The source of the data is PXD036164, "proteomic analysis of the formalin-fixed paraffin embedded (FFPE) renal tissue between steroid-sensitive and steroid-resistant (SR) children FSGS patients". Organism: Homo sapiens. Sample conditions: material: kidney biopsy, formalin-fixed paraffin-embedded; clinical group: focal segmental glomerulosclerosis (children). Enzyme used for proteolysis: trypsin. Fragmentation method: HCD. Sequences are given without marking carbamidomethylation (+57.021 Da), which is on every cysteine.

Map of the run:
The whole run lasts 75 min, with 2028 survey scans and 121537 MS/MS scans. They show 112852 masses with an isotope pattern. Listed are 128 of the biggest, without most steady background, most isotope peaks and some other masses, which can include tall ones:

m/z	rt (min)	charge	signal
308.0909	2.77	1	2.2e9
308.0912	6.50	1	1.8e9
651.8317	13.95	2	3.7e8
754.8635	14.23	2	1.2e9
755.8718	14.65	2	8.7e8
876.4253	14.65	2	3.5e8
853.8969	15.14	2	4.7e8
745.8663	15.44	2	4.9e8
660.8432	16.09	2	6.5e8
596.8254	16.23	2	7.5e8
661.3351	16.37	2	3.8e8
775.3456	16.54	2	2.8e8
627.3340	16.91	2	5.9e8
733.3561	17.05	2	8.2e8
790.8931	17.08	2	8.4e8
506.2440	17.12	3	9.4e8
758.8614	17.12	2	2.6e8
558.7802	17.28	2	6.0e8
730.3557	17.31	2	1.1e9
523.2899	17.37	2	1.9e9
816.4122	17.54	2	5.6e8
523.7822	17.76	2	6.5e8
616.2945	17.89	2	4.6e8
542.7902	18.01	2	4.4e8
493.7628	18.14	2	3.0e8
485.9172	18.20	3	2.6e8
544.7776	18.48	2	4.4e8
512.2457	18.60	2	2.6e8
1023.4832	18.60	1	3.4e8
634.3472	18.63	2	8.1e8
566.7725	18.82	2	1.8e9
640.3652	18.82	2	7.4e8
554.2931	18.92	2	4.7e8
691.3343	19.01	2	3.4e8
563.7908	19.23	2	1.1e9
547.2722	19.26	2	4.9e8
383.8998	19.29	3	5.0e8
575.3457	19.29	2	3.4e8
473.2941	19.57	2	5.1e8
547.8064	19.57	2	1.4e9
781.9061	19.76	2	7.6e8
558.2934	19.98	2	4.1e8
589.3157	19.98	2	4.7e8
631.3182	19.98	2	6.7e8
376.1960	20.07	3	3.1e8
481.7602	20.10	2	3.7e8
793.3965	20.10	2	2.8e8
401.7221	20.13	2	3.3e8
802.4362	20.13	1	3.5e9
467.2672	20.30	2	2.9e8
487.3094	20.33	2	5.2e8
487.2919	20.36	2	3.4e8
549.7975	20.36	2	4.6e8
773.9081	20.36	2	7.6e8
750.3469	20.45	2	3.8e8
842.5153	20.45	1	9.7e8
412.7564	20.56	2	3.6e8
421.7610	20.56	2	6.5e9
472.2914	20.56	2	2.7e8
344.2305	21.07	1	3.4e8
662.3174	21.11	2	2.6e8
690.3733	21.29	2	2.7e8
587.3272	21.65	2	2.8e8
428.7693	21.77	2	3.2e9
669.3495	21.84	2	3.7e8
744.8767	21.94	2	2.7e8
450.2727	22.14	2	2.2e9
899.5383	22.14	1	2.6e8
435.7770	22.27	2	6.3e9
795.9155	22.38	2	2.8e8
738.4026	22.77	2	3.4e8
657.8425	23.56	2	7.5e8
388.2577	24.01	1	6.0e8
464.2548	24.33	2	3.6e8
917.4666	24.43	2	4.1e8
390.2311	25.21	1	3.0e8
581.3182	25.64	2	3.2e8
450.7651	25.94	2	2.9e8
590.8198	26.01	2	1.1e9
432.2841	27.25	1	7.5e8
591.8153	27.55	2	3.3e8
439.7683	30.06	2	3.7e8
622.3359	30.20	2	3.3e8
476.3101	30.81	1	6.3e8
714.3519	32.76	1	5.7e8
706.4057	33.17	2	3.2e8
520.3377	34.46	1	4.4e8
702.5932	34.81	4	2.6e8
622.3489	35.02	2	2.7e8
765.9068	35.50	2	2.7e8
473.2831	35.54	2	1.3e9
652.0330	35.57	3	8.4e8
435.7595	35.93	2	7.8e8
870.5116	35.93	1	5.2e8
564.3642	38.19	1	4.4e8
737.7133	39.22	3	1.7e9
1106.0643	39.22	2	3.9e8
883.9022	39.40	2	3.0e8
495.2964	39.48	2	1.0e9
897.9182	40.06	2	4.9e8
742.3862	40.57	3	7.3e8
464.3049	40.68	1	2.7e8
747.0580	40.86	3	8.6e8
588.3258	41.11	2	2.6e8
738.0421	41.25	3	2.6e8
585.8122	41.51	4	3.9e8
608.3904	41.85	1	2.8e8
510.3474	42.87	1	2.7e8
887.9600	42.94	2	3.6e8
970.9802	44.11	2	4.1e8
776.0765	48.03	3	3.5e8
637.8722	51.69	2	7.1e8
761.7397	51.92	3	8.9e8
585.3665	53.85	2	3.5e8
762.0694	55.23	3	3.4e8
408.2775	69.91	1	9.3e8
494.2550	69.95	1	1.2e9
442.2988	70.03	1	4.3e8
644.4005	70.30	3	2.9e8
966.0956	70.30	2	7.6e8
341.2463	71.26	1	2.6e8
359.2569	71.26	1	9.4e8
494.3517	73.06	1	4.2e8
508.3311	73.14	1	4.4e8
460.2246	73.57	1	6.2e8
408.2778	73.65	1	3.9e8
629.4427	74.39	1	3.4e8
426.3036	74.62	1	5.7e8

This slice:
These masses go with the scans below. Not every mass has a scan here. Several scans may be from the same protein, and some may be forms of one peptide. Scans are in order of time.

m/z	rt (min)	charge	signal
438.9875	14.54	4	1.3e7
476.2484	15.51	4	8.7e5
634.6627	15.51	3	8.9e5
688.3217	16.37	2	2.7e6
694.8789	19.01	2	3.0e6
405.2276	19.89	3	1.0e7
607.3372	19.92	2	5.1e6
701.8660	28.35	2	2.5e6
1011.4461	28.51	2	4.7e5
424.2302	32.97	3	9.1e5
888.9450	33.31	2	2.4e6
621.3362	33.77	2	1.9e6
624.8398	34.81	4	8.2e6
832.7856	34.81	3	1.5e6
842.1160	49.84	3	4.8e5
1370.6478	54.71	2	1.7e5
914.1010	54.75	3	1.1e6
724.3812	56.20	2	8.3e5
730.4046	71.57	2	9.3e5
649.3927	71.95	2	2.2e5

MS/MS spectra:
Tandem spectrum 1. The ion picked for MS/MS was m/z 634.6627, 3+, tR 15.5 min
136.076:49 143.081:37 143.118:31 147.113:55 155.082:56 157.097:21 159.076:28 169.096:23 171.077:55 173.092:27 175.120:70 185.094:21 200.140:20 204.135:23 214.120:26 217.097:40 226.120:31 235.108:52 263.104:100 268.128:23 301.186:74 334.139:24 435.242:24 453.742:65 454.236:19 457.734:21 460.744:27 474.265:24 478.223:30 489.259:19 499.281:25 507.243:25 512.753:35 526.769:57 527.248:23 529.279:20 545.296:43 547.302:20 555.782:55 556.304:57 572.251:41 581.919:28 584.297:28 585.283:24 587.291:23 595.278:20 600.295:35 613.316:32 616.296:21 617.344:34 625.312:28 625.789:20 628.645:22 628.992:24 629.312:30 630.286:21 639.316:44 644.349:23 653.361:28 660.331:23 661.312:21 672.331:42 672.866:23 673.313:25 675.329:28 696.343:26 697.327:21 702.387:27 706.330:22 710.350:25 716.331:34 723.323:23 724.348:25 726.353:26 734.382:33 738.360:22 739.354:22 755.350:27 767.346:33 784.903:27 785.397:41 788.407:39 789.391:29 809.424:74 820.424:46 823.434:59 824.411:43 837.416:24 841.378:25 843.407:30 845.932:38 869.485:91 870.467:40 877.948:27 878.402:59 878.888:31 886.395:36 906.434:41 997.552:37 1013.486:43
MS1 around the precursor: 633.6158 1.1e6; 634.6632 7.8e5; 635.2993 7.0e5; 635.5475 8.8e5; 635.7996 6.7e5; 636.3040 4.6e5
Putative peptide: FDATSM(ox)HVKPQVAAQQK
Match confidence: very strong
Also possible: none close
Fragment ions: 263.10 = b2; 869.49 = y8; 147.11 = y1; 235.11 = a2; 820.42 = y15++; 545.30 = y5; 617.34 = y11++; 734.38 = y13++; 613.32 = parent-CH4SO+++; 877.95 = y16++; 702.39 = y13-CH4SO++; 784.90 = y14++; 499.28 = y9++; 841.38 = b8-CH4SO; 628.99 = parent-NH3+++; 334.14 = b3; 435.24 = y8++; 474.27 = y4; 628.65 = parent-H2O+++; 706.33 = b13-NH3++

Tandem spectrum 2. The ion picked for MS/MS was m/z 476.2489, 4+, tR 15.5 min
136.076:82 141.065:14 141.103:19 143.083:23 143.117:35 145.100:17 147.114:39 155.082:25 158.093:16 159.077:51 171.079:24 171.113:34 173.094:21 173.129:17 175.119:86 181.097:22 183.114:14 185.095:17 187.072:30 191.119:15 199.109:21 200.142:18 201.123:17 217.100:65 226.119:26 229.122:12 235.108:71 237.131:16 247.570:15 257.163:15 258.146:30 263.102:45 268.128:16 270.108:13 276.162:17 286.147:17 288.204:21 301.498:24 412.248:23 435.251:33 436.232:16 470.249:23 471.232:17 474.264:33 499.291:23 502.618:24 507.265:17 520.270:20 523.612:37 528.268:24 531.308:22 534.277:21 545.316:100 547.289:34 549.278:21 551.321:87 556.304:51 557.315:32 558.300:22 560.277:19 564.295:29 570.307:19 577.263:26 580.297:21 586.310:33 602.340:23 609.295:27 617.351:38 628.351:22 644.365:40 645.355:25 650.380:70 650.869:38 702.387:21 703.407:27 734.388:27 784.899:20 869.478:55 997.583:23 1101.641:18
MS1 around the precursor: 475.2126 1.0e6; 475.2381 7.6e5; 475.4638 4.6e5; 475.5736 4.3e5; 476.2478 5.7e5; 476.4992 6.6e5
The same neutral mass as scan 1, at another charge and at about the same time. Shared peaks include that scan's y1, y4, y8, y8++, y9++, y11++, y13++ and y14++.
Putative peptide: FDATSM(ox)HVKPQVAAQQK
Match confidence: very strong
Also possible: none close
Fragment ions: 235.11 = a2; 869.48 = y8; 263.10 = b2; 644.37 = y6; 147.11 = y1; 617.35 = y11++; 523.61 = y14+++; 547.29 = y15+++; 474.26 = y4; 435.25 = y8++; 258.15 = y2-NH3; 734.39 = y13++; 528.27 = y5-NH3; 997.58 = y9; 499.29 = y9++; 702.39 = y13-CH4SO++; 784.90 = y14++; 229.12 = y4-NH3++

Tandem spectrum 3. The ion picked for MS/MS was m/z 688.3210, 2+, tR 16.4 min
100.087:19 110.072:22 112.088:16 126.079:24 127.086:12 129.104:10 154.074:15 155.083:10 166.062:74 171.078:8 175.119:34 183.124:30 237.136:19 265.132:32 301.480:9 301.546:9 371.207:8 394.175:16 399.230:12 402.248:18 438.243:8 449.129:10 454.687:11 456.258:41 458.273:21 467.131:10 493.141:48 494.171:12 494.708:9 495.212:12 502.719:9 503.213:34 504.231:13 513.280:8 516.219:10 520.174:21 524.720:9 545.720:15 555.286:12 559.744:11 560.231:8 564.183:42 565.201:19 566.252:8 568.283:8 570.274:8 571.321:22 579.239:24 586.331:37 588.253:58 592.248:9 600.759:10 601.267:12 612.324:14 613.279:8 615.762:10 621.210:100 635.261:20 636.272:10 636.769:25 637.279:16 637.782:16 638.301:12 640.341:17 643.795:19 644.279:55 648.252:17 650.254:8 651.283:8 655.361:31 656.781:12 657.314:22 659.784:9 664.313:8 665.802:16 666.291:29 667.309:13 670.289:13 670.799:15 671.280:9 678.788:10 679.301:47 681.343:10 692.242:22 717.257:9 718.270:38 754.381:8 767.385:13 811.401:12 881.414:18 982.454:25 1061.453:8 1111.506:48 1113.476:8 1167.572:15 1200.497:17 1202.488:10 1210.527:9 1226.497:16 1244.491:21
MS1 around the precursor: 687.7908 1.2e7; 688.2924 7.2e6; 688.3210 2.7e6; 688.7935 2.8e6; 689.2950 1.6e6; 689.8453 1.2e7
Putative peptide: (fo)-HVETNSYDVQR
Match confidence: strong
Also possible: none close
Fragment ions: 166.06 = b1; 1111.51 = y9; 175.12 = y1; 265.13 = b2; 982.45 = y8; 110.07 = imm H; 237.14 = a2; 402.25 = y3; 881.41 = y7; 112.09 = imm R-NH3; 394.18 = b3; 601.27 = b10++; 592.25 = b10-H2O++

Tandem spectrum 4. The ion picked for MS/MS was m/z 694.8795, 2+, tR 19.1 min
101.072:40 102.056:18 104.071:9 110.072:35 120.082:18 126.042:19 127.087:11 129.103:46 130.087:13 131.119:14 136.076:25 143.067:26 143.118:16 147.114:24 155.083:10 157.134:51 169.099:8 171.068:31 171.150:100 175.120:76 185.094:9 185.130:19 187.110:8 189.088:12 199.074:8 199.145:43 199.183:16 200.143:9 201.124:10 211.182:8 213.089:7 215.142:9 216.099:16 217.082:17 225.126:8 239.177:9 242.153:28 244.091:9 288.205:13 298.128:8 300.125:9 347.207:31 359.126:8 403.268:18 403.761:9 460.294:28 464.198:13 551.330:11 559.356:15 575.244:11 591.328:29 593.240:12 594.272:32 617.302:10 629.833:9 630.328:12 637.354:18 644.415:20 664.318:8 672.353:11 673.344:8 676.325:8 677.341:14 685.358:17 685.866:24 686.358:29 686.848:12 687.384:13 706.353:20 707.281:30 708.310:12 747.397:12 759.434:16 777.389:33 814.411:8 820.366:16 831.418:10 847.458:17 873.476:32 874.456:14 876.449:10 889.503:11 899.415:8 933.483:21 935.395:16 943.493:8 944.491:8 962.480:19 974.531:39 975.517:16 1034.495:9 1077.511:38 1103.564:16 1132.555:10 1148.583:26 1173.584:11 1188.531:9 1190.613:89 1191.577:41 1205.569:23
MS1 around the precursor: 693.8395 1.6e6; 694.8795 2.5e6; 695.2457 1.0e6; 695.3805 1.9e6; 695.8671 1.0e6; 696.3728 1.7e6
Putative peptide: VVSETNDTK(fo)VLR
Match confidence: strong
Also possible: none close
Fragment ions: 171.15 = a2; 1190.61 = y10; 175.12 = y1; 199.15 = b2; 974.53 = y8; 873.48 = y7; 686.36 = parent-NH3++; 685.87 = parent-H2O++; 644.42 = y5; 102.06 = imm E; 1103.56 = y9; 759.43 = y6; 288.21 = y2; 1173.58 = y10-NH3

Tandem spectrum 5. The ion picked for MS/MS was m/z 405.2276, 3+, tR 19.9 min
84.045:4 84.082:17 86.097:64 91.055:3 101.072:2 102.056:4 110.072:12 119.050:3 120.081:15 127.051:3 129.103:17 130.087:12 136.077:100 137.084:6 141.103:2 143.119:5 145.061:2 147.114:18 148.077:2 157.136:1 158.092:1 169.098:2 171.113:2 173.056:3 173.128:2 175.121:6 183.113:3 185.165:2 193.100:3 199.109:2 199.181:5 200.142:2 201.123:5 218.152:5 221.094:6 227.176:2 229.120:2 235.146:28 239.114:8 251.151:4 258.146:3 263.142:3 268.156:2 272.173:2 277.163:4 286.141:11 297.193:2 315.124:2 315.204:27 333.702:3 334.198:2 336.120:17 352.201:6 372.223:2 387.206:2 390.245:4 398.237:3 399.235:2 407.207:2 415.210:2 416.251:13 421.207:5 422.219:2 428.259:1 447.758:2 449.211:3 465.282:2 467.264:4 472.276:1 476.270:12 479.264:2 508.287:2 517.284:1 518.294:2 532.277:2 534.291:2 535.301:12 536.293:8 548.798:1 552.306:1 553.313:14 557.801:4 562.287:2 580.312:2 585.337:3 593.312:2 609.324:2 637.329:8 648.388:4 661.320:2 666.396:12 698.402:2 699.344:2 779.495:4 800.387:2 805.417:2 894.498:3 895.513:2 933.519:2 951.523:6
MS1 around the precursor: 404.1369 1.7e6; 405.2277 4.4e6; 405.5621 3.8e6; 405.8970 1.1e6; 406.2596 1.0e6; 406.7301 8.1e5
Putative peptide: VYGDIIHTPAK
Match confidence: very strong
Also possible: none close
Fragment ions: 136.08 = imm Y; 86.10 = imm L/I; 235.15 = a2; 315.20 = y3; 147.11 = y1; 129.10 = y1-H2O; 84.08 = imm K-NH3; 336.12 = int YGD; 553.31 = y5; 416.25 = y4; 666.40 = y6; 110.07 = imm H; 535.30 = y5-H2O; 130.09 = y1-NH3; 476.27 = y9++; 286.14 = int GDI; 239.11 = int HT; 352.20 = int IHT; 221.09 = int YG; 951.52 = y9; 201.12 = y2-NH3; 218.15 = y2; 199.18 = int II-CO; 251.15 = int IH; 648.39 = y6-H2O; 390.25 = y7++; 277.16 = y5++; 557.80 = y10++; 467.26 = y9-H2O++; 193.10 = int YG-CO; 263.14 = b2; 333.70 = y6++; 398.24 = y4-H2O; 173.06 = int GD; 407.21 = int HTPA; 169.10 = int PA; 447.76 = y8++; 171.11 = int TP-CO; 297.19 = y3-H2O; 229.12 = int DI; 479.26 = int DIIH; 145.06 = int GD-CO; 268.16 = y5-H2O++; 200.14 = y2-H2O; 141.10 = int PA-CO; 933.52 = y9-H2O; 465.28 = int IIHT; 227.18 = int II; 199.11 = int TP; 548.80 = y10-H2O++

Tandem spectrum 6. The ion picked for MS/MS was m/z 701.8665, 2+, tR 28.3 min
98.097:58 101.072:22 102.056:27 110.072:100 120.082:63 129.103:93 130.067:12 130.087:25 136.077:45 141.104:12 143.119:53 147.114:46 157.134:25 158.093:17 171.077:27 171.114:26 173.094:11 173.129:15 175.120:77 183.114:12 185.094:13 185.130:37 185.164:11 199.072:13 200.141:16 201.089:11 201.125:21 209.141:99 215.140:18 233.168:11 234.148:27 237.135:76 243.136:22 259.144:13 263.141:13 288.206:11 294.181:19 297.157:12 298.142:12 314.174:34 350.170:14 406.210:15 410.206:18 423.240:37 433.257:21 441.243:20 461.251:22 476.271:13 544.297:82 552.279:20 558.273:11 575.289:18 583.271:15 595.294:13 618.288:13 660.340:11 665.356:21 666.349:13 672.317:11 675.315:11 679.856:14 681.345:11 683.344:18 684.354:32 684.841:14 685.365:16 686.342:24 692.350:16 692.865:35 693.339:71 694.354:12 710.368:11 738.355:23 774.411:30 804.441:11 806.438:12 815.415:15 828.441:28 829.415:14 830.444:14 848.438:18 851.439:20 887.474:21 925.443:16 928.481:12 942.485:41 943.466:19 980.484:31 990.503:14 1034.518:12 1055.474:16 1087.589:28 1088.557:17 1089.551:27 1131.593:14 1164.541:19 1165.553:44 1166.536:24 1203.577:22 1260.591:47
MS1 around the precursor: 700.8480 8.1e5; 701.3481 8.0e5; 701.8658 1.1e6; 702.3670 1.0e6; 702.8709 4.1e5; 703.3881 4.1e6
Putative peptide: K(me)GNFNYIEFTR
Match confidence: strong
Also possible: none close
Fragment ions: 175.12 = y1; 693.34 = parent-NH3++; 120.08 = imm F; 1260.59 = y10; 136.08 = imm Y; 942.49 = y7; 423.24 = y3; 692.87 = parent-H2O++; 980.48 = b8; 828.44 = y6; 102.06 = imm E; 1089.55 = y8; 738.36 = b6; 1203.58 = y9; 461.25 = b4; 433.26 = a4; 665.36 = y5; 552.28 = y4; 851.44 = b7; 575.29 = b5; 158.09 = y1-NH3; 200.14 = b2; 925.44 = y7-NH3; 406.21 = y3-NH3; 259.14 = y2-NH3; 297.16 = b3-NH3; 183.11 = b2-NH3; 710.37 = a6; 558.27 = b5-NH3

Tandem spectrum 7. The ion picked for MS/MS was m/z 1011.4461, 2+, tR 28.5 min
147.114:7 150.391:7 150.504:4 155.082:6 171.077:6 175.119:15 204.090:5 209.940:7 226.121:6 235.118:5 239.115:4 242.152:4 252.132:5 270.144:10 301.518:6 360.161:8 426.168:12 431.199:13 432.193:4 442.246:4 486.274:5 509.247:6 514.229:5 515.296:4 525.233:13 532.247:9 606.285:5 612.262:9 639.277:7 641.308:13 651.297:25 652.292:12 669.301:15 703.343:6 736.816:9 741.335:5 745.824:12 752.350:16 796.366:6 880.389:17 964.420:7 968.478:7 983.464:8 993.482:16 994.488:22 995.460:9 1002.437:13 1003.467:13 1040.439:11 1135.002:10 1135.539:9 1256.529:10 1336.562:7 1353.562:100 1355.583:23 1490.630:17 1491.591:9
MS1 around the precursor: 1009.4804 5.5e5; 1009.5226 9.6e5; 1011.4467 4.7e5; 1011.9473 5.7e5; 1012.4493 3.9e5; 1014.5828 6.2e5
Putative peptide: (fo)-FSPATHPSEGLEENYCR
Match confidence: moderate
Also possible: FS(fo)PATHPSEGLEENYCR (very weak)
Positional isomers that this scan does not fully resolve.
Fragment ions (top candidate): 1353.56 = y11; 651.30 = b6-H2O; 880.39 = y15++; 1490.63 = y12; 669.30 = b6; 175.12 = y1; 431.20 = b4; 1002.44 = parent-H2O++; 641.31 = a6; 745.82 = y12++; 1040.44 = y8; 270.14 = int PAT; 1256.53 = y10; 532.25 = b5; 612.26 = y4; 736.82 = y12-H2O++; 360.16 = b3; 1336.56 = y11-NH3; 964.42 = b9-H2O; 235.12 = int HP; 514.23 = b5-H2O; 239.12 = int TH

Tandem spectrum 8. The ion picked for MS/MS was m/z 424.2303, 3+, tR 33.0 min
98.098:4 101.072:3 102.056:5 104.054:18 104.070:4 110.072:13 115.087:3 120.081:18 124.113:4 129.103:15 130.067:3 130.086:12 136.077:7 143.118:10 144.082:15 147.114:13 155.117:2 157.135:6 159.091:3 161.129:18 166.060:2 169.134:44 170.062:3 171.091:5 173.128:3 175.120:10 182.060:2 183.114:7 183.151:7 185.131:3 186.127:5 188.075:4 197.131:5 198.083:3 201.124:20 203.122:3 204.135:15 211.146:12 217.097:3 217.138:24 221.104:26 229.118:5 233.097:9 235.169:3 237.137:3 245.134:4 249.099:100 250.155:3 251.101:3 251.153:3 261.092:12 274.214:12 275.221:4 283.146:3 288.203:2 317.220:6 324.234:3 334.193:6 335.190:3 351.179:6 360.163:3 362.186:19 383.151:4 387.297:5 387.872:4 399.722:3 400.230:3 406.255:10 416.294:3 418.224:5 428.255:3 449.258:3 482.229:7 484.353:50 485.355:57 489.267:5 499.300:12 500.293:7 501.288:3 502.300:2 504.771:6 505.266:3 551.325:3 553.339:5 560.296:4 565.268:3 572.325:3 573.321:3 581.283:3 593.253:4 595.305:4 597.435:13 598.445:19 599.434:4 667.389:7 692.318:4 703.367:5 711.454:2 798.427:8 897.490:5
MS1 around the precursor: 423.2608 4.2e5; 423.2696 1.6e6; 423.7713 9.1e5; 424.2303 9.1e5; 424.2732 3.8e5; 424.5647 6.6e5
Putative peptide: LMEVMNHVLGK
Match confidence: very strong
Also possible: none close
Fragment ions: 217.14 = a2; 104.05 = imm M; 204.14 = y2; 129.10 = y1-H2O; 147.11 = y1; 110.07 = imm H; 130.09 = y1-NH3; 798.43 = y7; 667.39 = y6; 317.22 = y3; 334.19 = y6++; 504.77 = y9-H2O++; 102.06 = imm E; 418.22 = parent-H2O+++; 553.34 = y5; 897.49 = y8; 245.13 = b2; 416.29 = y4; 505.27 = y9-NH3++; 399.72 = y7++; 449.26 = y8++

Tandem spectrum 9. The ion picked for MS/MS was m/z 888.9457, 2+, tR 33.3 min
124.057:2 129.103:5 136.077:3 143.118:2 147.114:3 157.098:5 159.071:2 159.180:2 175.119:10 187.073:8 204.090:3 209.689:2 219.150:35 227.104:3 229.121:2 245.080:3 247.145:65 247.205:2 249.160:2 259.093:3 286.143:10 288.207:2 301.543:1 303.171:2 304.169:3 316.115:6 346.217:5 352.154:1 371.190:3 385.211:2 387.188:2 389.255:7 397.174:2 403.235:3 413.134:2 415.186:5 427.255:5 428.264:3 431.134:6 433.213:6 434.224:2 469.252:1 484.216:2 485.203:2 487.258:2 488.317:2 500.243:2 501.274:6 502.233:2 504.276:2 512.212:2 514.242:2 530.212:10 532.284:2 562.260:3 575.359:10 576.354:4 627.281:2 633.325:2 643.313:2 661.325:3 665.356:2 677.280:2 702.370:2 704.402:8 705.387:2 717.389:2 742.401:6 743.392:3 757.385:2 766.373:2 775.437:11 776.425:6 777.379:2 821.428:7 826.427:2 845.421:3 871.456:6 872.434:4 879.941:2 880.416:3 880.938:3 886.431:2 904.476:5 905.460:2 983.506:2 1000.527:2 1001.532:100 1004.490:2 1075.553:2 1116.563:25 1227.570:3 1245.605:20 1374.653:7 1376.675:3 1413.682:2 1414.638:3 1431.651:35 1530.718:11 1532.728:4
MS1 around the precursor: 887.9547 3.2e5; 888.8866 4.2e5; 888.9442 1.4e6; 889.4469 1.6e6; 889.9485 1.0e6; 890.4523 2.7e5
Putative peptide: VFVGEEDPEAESVTLR
Match confidence: very strong
Also possible: none close
Fragment ions: 1001.53 = y9; 247.15 = b2; 219.15 = a2; 1431.65 = y13; 1116.56 = y10; 1245.61 = y11; 1530.72 = y14; 775.44 = y7; 286.14 = int VGE; 175.12 = y1; 575.36 = y5; 704.40 = y6; 187.07 = int GE; 1374.65 = y12; 389.26 = y3; 501.27 = y9++; 316.12 = int GEE; 433.21 = int FVGE; 415.19 = int VGEE; 904.48 = y8; 346.22 = b3; 129.10 = int VG-CO; 157.10 = int VG; 304.17 = int FVG; 1414.64 = y13-NH3; 245.08 = int ED; 227.10 = int PE; 880.42 = parent-NH3++; 259.09 = int EE; 403.24 = b4; 1227.57 = y11-H2O; 661.33 = b6; 288.21 = y2; 488.32 = y4; 879.94 = parent-H2O++; 983.51 = y9-H2O; 1413.68 = y13-H2O; 532.28 = b5; 633.33 = a6; 387.19 = int AESV; 643.31 = b6-H2O

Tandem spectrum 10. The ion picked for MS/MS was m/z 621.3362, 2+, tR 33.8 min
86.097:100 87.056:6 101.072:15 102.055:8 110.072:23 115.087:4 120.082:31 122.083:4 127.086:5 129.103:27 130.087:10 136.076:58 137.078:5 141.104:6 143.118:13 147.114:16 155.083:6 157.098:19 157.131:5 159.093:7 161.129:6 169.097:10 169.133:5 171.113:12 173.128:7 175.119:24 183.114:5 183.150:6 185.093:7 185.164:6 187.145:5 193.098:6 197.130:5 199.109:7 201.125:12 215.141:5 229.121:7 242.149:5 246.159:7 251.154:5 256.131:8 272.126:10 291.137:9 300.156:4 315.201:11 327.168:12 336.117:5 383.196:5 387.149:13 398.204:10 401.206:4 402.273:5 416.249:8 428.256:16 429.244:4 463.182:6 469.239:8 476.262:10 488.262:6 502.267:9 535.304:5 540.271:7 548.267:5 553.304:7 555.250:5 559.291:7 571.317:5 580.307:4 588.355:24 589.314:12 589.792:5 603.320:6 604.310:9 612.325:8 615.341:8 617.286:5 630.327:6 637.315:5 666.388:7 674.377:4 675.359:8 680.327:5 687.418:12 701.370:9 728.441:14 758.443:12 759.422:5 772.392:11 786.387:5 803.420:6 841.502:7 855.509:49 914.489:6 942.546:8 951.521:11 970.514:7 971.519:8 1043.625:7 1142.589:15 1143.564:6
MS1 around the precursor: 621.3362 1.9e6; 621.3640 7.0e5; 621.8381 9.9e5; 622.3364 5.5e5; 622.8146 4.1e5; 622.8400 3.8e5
Compared with scan 5, the neutral mass is about 28.00 Da heavier. Recurring here: scan 5's y1, y3, y4, y5, y6, y9 and y9++. Shifted by that mass: scan 5's b2 to 291.14.
Putative peptide: (fo)-VYGDIIHTPAK
Match confidence: weak
Also possible: none close
Fragment ions: 86.10 = imm L/I; 136.08 = imm Y; 129.10 = y1-H2O; 110.07 = imm H; 147.11 = y1; 201.13 = y2-NH3; 951.52 = y9; 315.20 = y3; 476.26 = y9++; 130.09 = y1-NH3; 291.14 = b2; 416.25 = y4; 612.33 = parent-H2O++; 666.39 = y6; 553.30 = y5; 463.18 = b4; 336.12 = int YGD; 535.30 = y5-H2O; 137.08 = imm Y 13C; 548.27 = b10++

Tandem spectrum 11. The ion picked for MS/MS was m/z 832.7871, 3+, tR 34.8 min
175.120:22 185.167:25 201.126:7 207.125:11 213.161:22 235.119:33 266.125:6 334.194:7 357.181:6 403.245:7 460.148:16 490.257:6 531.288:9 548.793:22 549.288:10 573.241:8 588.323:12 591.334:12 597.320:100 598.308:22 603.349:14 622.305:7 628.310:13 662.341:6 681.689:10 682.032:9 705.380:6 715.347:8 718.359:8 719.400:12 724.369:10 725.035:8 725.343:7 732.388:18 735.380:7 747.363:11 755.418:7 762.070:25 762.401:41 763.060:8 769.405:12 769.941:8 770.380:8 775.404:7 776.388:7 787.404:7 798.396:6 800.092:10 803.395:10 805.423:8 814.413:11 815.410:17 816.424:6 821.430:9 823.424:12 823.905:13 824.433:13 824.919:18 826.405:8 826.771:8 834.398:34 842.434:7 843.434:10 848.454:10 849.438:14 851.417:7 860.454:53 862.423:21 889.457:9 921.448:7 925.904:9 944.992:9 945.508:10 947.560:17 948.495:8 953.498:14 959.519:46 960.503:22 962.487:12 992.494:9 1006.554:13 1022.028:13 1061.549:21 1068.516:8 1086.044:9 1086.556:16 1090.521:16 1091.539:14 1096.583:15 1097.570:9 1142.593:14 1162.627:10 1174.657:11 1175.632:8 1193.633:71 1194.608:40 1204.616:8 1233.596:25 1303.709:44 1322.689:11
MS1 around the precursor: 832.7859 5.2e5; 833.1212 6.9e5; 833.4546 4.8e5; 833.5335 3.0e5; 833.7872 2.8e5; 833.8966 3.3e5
Putative peptide: VILGAHQEVNLEPHVQEIEVSR
Match confidence: very strong
Also possible: none close
Fragment ions: 597.32 = y10++; 1193.63 = y10; 860.45 = y7; 959.52 = y8; 1303.71 = b12; 235.12 = int PH; 185.17 = a2; 175.12 = y1; 548.79 = y9++; 213.16 = b2; 732.39 = y6; 1096.58 = y9; 603.35 = y5; 953.50 = y16++; 1142.59 = y20++; 1022.03 = y17++; 769.41 = b14++; 588.32 = y10-H2O++; 1174.66 = b11; 207.13 = int PH-CO; 1322.69 = y11; 724.37 = y19+++; 848.45 = b8; 843.43 = y7-NH3; 531.29 = b10++; 889.46 = y15++; 944.99 = y16-NH3++; 1086.04 = y19++; 1175.63 = y10-H2O; 826.77 = parent-H2O+++; 775.40 = y13++; 842.43 = y7-H2O; 816.42 = y14-NH3++; 266.13 = int HQ; 357.18 = int QEV; 490.26 = y4

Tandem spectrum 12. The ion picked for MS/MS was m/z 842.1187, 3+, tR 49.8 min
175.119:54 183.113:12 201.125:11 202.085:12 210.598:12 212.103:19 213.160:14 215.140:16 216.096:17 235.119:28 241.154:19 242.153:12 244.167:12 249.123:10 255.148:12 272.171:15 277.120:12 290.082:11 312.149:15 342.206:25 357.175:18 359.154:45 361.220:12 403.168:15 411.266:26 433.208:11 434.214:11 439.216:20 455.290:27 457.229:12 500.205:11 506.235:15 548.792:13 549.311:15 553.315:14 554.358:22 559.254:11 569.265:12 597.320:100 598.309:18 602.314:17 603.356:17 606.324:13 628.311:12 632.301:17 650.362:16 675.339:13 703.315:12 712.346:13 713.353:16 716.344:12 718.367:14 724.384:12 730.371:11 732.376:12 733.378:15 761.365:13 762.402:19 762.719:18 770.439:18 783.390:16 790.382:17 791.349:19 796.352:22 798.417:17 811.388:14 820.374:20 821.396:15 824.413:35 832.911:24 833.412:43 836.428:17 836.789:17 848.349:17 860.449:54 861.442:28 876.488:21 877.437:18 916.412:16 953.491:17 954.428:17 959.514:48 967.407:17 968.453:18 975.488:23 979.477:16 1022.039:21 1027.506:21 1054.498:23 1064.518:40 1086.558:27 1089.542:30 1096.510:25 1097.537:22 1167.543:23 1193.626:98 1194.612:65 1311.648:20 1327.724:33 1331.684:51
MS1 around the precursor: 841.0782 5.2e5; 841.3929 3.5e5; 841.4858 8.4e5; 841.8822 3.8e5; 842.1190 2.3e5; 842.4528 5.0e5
Against scan 11, the neutral mass is about 27.99 Da heavier. Shared peaks include scan 11's y5, y6, y7, y8, y9++, y10, y10++ and y16++. Shifted by that mass: scan 11's b2 to 241.15, b12 to 1331.68.
Putative peptide: (fo)-VILGAHQEVNLEPHVQEIEVSR
Match confidence: strong
Also possible: none close
Fragment ions: 597.32 = y10++; 1193.63 = y10; 860.45 = y7; 175.12 = y1; 1331.68 = b12; 959.51 = y8; 411.27 = b4; 342.21 = int IEV; 241.15 = b2; 357.18 = int QEV; 953.49 = y16++; 836.43 = parent-NH3+++; 603.36 = y5; 213.16 = a2; 548.79 = y9++; 361.22 = y3; 732.38 = y6

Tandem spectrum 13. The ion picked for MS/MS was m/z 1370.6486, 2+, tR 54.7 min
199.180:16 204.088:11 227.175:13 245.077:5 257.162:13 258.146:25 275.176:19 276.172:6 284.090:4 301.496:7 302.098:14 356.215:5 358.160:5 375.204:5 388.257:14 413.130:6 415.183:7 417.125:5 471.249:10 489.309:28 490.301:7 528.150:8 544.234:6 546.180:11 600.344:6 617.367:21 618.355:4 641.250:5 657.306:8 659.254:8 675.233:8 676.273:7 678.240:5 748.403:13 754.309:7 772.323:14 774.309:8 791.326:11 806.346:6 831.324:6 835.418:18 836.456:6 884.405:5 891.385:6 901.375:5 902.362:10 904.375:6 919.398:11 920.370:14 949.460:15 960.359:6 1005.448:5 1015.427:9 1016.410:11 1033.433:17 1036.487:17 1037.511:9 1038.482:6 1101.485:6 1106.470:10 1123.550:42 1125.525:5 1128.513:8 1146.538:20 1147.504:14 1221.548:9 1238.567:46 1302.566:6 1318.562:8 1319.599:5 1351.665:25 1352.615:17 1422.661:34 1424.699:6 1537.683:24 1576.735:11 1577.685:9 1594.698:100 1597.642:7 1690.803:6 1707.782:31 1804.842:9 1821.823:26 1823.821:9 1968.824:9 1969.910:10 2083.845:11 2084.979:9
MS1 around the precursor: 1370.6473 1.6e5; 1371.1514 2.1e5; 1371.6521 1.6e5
Putative peptide: LLEDGEDFNLGDALDSSNSMQTIQK
Match confidence: very strong
Also possible: none close
Fragment ions: 1238.57 = y11; 1123.55 = y10; 489.31 = y4; 1351.67 = y12; 258.15 = y2-NH3; 617.37 = y5; 1146.54 = b10; 275.18 = y2; 835.42 = y7; 1033.43 = b9; 199.18 = a2; 949.46 = y8; 772.32 = b7; 388.26 = y3; 302.10 = int EDG; 257.16 = y2-H2O; 748.40 = y6; 227.18 = b2; 919.40 = b8; 1016.41 = b9-NH3; 1576.74 = y15-H2O; 471.25 = b4; 1015.43 = b9-H2O; 1804.84 = y17-NH3; 1577.69 = y15-NH3; 1221.55 = y11-NH3; 1318.56 = b12; 657.31 = b6; 1128.51 = b10-H2O; 415.18 = int LEDG; 600.34 = y5-NH3; 1690.80 = y16-NH3; 1005.45 = a9; 375.20 = int FNL; 245.08 = int ED; 417.13 = int DGED; 356.22 = b3; 358.16 = int LED; 284.09 = int EDG-H2O

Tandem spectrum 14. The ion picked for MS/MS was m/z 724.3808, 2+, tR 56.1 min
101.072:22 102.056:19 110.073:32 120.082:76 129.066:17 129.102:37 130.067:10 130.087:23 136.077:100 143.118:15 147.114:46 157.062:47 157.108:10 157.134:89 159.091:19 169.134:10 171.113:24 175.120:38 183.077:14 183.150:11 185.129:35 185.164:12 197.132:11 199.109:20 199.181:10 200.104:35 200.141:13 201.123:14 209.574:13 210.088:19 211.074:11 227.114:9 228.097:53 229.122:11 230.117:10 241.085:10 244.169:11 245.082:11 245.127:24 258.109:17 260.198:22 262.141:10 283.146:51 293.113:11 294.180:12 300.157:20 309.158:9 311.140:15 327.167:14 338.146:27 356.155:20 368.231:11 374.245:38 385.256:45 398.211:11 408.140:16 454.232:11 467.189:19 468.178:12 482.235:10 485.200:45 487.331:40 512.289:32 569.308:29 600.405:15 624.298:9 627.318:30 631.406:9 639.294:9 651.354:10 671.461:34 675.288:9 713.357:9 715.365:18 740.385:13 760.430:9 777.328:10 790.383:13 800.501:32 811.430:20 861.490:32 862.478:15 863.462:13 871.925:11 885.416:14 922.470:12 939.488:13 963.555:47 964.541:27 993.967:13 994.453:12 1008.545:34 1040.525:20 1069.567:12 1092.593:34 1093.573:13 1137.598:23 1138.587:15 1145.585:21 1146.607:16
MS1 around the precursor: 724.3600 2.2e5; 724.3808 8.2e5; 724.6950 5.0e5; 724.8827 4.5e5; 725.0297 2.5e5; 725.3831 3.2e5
Putative peptide: (fo)-QAQEYEALLNIK
Match confidence: strong
Also possible: none close
Fragment ions: 136.08 = imm Y; 228.10 = b2; 157.06 = b1; 963.56 = y8; 147.11 = y1; 485.20 = b4; 487.33 = y4; 374.25 = y3; 129.10 = y1-H2O; 200.10 = a2; 1092.59 = y9; 800.50 = y7; 338.15 = b3-H2O; 130.09 = y1-NH3; 101.07 = imm Q; 260.20 = y2; 356.16 = b3; 210.09 = b2-H2O; 102.06 = imm E; 467.19 = b4-H2O; 715.37 = parent-H2O++; 129.07 = a1; 600.41 = y5; 468.18 = b4-NH3; 211.07 = b2-NH3

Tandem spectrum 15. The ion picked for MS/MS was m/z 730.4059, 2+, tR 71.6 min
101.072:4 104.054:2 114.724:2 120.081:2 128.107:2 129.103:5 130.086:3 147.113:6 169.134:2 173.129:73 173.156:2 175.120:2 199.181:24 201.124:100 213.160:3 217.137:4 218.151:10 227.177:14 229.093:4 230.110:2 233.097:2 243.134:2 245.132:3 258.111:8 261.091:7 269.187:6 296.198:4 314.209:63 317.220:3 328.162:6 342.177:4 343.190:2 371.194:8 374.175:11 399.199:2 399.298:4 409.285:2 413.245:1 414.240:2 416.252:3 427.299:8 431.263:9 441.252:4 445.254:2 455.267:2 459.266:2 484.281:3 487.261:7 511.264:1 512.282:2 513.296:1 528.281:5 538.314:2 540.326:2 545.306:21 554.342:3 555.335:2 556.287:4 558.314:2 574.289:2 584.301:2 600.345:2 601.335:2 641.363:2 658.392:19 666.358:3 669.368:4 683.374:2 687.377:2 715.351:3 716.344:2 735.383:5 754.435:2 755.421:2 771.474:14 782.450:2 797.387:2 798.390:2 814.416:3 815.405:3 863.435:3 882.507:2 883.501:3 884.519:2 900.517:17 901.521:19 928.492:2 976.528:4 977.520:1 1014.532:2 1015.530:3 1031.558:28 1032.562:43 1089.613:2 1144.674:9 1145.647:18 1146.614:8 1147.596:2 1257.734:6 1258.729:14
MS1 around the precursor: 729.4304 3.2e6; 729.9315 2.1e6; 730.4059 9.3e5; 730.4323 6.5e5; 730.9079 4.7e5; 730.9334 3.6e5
Putative peptide: (fo)-TGALLLQGFIQDR
Match confidence: very weak
Also possible: none close
Fragment ions: 545.31 = y9++; 371.19 = b4; 258.11 = b3; 735.38 = y6; 976.53 = y8; 101.07 = imm Q; 484.28 = b5; 863.44 = y7; 1089.61 = y9; 175.12 = y1; 782.45 = b8; 120.08 = imm F

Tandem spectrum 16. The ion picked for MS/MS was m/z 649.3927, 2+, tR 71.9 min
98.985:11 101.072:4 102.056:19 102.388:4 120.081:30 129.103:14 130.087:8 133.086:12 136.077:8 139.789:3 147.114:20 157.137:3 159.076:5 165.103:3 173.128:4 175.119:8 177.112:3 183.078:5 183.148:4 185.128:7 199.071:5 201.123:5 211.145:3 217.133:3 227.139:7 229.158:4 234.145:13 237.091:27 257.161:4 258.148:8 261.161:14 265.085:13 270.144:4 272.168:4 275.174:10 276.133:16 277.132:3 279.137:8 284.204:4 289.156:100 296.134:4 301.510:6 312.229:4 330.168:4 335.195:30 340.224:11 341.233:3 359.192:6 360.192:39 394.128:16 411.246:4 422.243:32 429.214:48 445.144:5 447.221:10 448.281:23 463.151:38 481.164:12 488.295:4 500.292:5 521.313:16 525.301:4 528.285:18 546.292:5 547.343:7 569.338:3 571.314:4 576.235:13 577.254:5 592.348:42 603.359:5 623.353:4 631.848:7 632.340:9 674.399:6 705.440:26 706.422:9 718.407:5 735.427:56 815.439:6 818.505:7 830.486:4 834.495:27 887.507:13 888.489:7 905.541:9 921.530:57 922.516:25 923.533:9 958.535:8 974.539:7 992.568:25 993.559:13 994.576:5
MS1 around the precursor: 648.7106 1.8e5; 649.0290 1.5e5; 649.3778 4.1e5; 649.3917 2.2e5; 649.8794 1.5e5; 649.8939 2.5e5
Putative peptide: (fo)-VVLAGGVAPALFR
Match confidence: weak
Also possible: none close
Fragment ions: 120.08 = imm F; 887.51 = y9; 340.22 = b3; 175.12 = y1; 958.54 = y10; 227.14 = b2; 674.40 = y6; 603.36 = y5; 488.30 = y4-H2O; 830.49 = y8; 312.23 = a3; 525.30 = b6

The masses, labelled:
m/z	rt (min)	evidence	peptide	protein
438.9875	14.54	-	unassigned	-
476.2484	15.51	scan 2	FDATSM(ox)HVKPQVAAQQK	VIL1
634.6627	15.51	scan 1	FDATSM(ox)HVKPQVAAQQK	VIL1
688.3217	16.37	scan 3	(fo)-HVETNSYDVQR	VIL1
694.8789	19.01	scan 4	VVSETNDTK(fo)VLR	KRT18 (or a close relative)
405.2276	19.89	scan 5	VYGDIIHTPAK	ALDH5A1
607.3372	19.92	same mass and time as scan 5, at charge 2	VYGDIIHTPAK	ALDH5A1
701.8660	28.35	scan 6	K(me)GNFNYIEFTR	MYL12A (or a close relative)
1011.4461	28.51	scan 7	(fo)-FSPATHPSEGLEENYCR (site uncertain)	PLG
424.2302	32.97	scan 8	LMEVMNHVLGK	VIL1
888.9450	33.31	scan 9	VFVGEEDPEAESVTLR	FERMT3
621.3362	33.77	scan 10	(fo)-VYGDIIHTPAK (uncertain)	ALDH5A1, if the peptide is right
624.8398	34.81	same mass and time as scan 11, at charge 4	VILGAHQEVNLEPHVQEIEVSR	PLG
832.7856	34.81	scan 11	VILGAHQEVNLEPHVQEIEVSR	PLG
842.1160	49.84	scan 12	(fo)-VILGAHQEVNLEPHVQEIEVSR	PLG
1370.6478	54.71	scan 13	LLEDGEDFNLGDALDSSNSMQTIQK	KRT18 (or a close relative)
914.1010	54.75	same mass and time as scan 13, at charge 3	LLEDGEDFNLGDALDSSNSMQTIQK	KRT18 (or a close relative)
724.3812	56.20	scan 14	(fo)-QAQEYEALLNIK	KRT18 (or a close relative)
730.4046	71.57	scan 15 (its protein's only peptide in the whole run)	(fo)-TGALLLQGFIQDR (only a guess)	BAX, if the peptide is right (rests on one peptide)
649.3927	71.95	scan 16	(fo)-VVLAGGVAPALFR (only a guess)	FERMT3, if the peptide is right

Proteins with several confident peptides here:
- Scans 1, 2, 3 and 8: 3 peptides of Villin-1 (VIL1, P09327). These scans cover residues 128-138, 222-232 and 375-391 of its 827 residues.
- Scans 4, 13 and 14: 3 peptides of Keratin, type I cytoskeletal 18 (KRT18, P05783). These scans cover residues 359-370, 383-407 and 418-429 of its 430 residues.
- Scans 7, 11 and 12: 2 peptides of Plasminogen (PLG, P00747). These scans cover residues 137-153 and 635-656 of its 810 residues.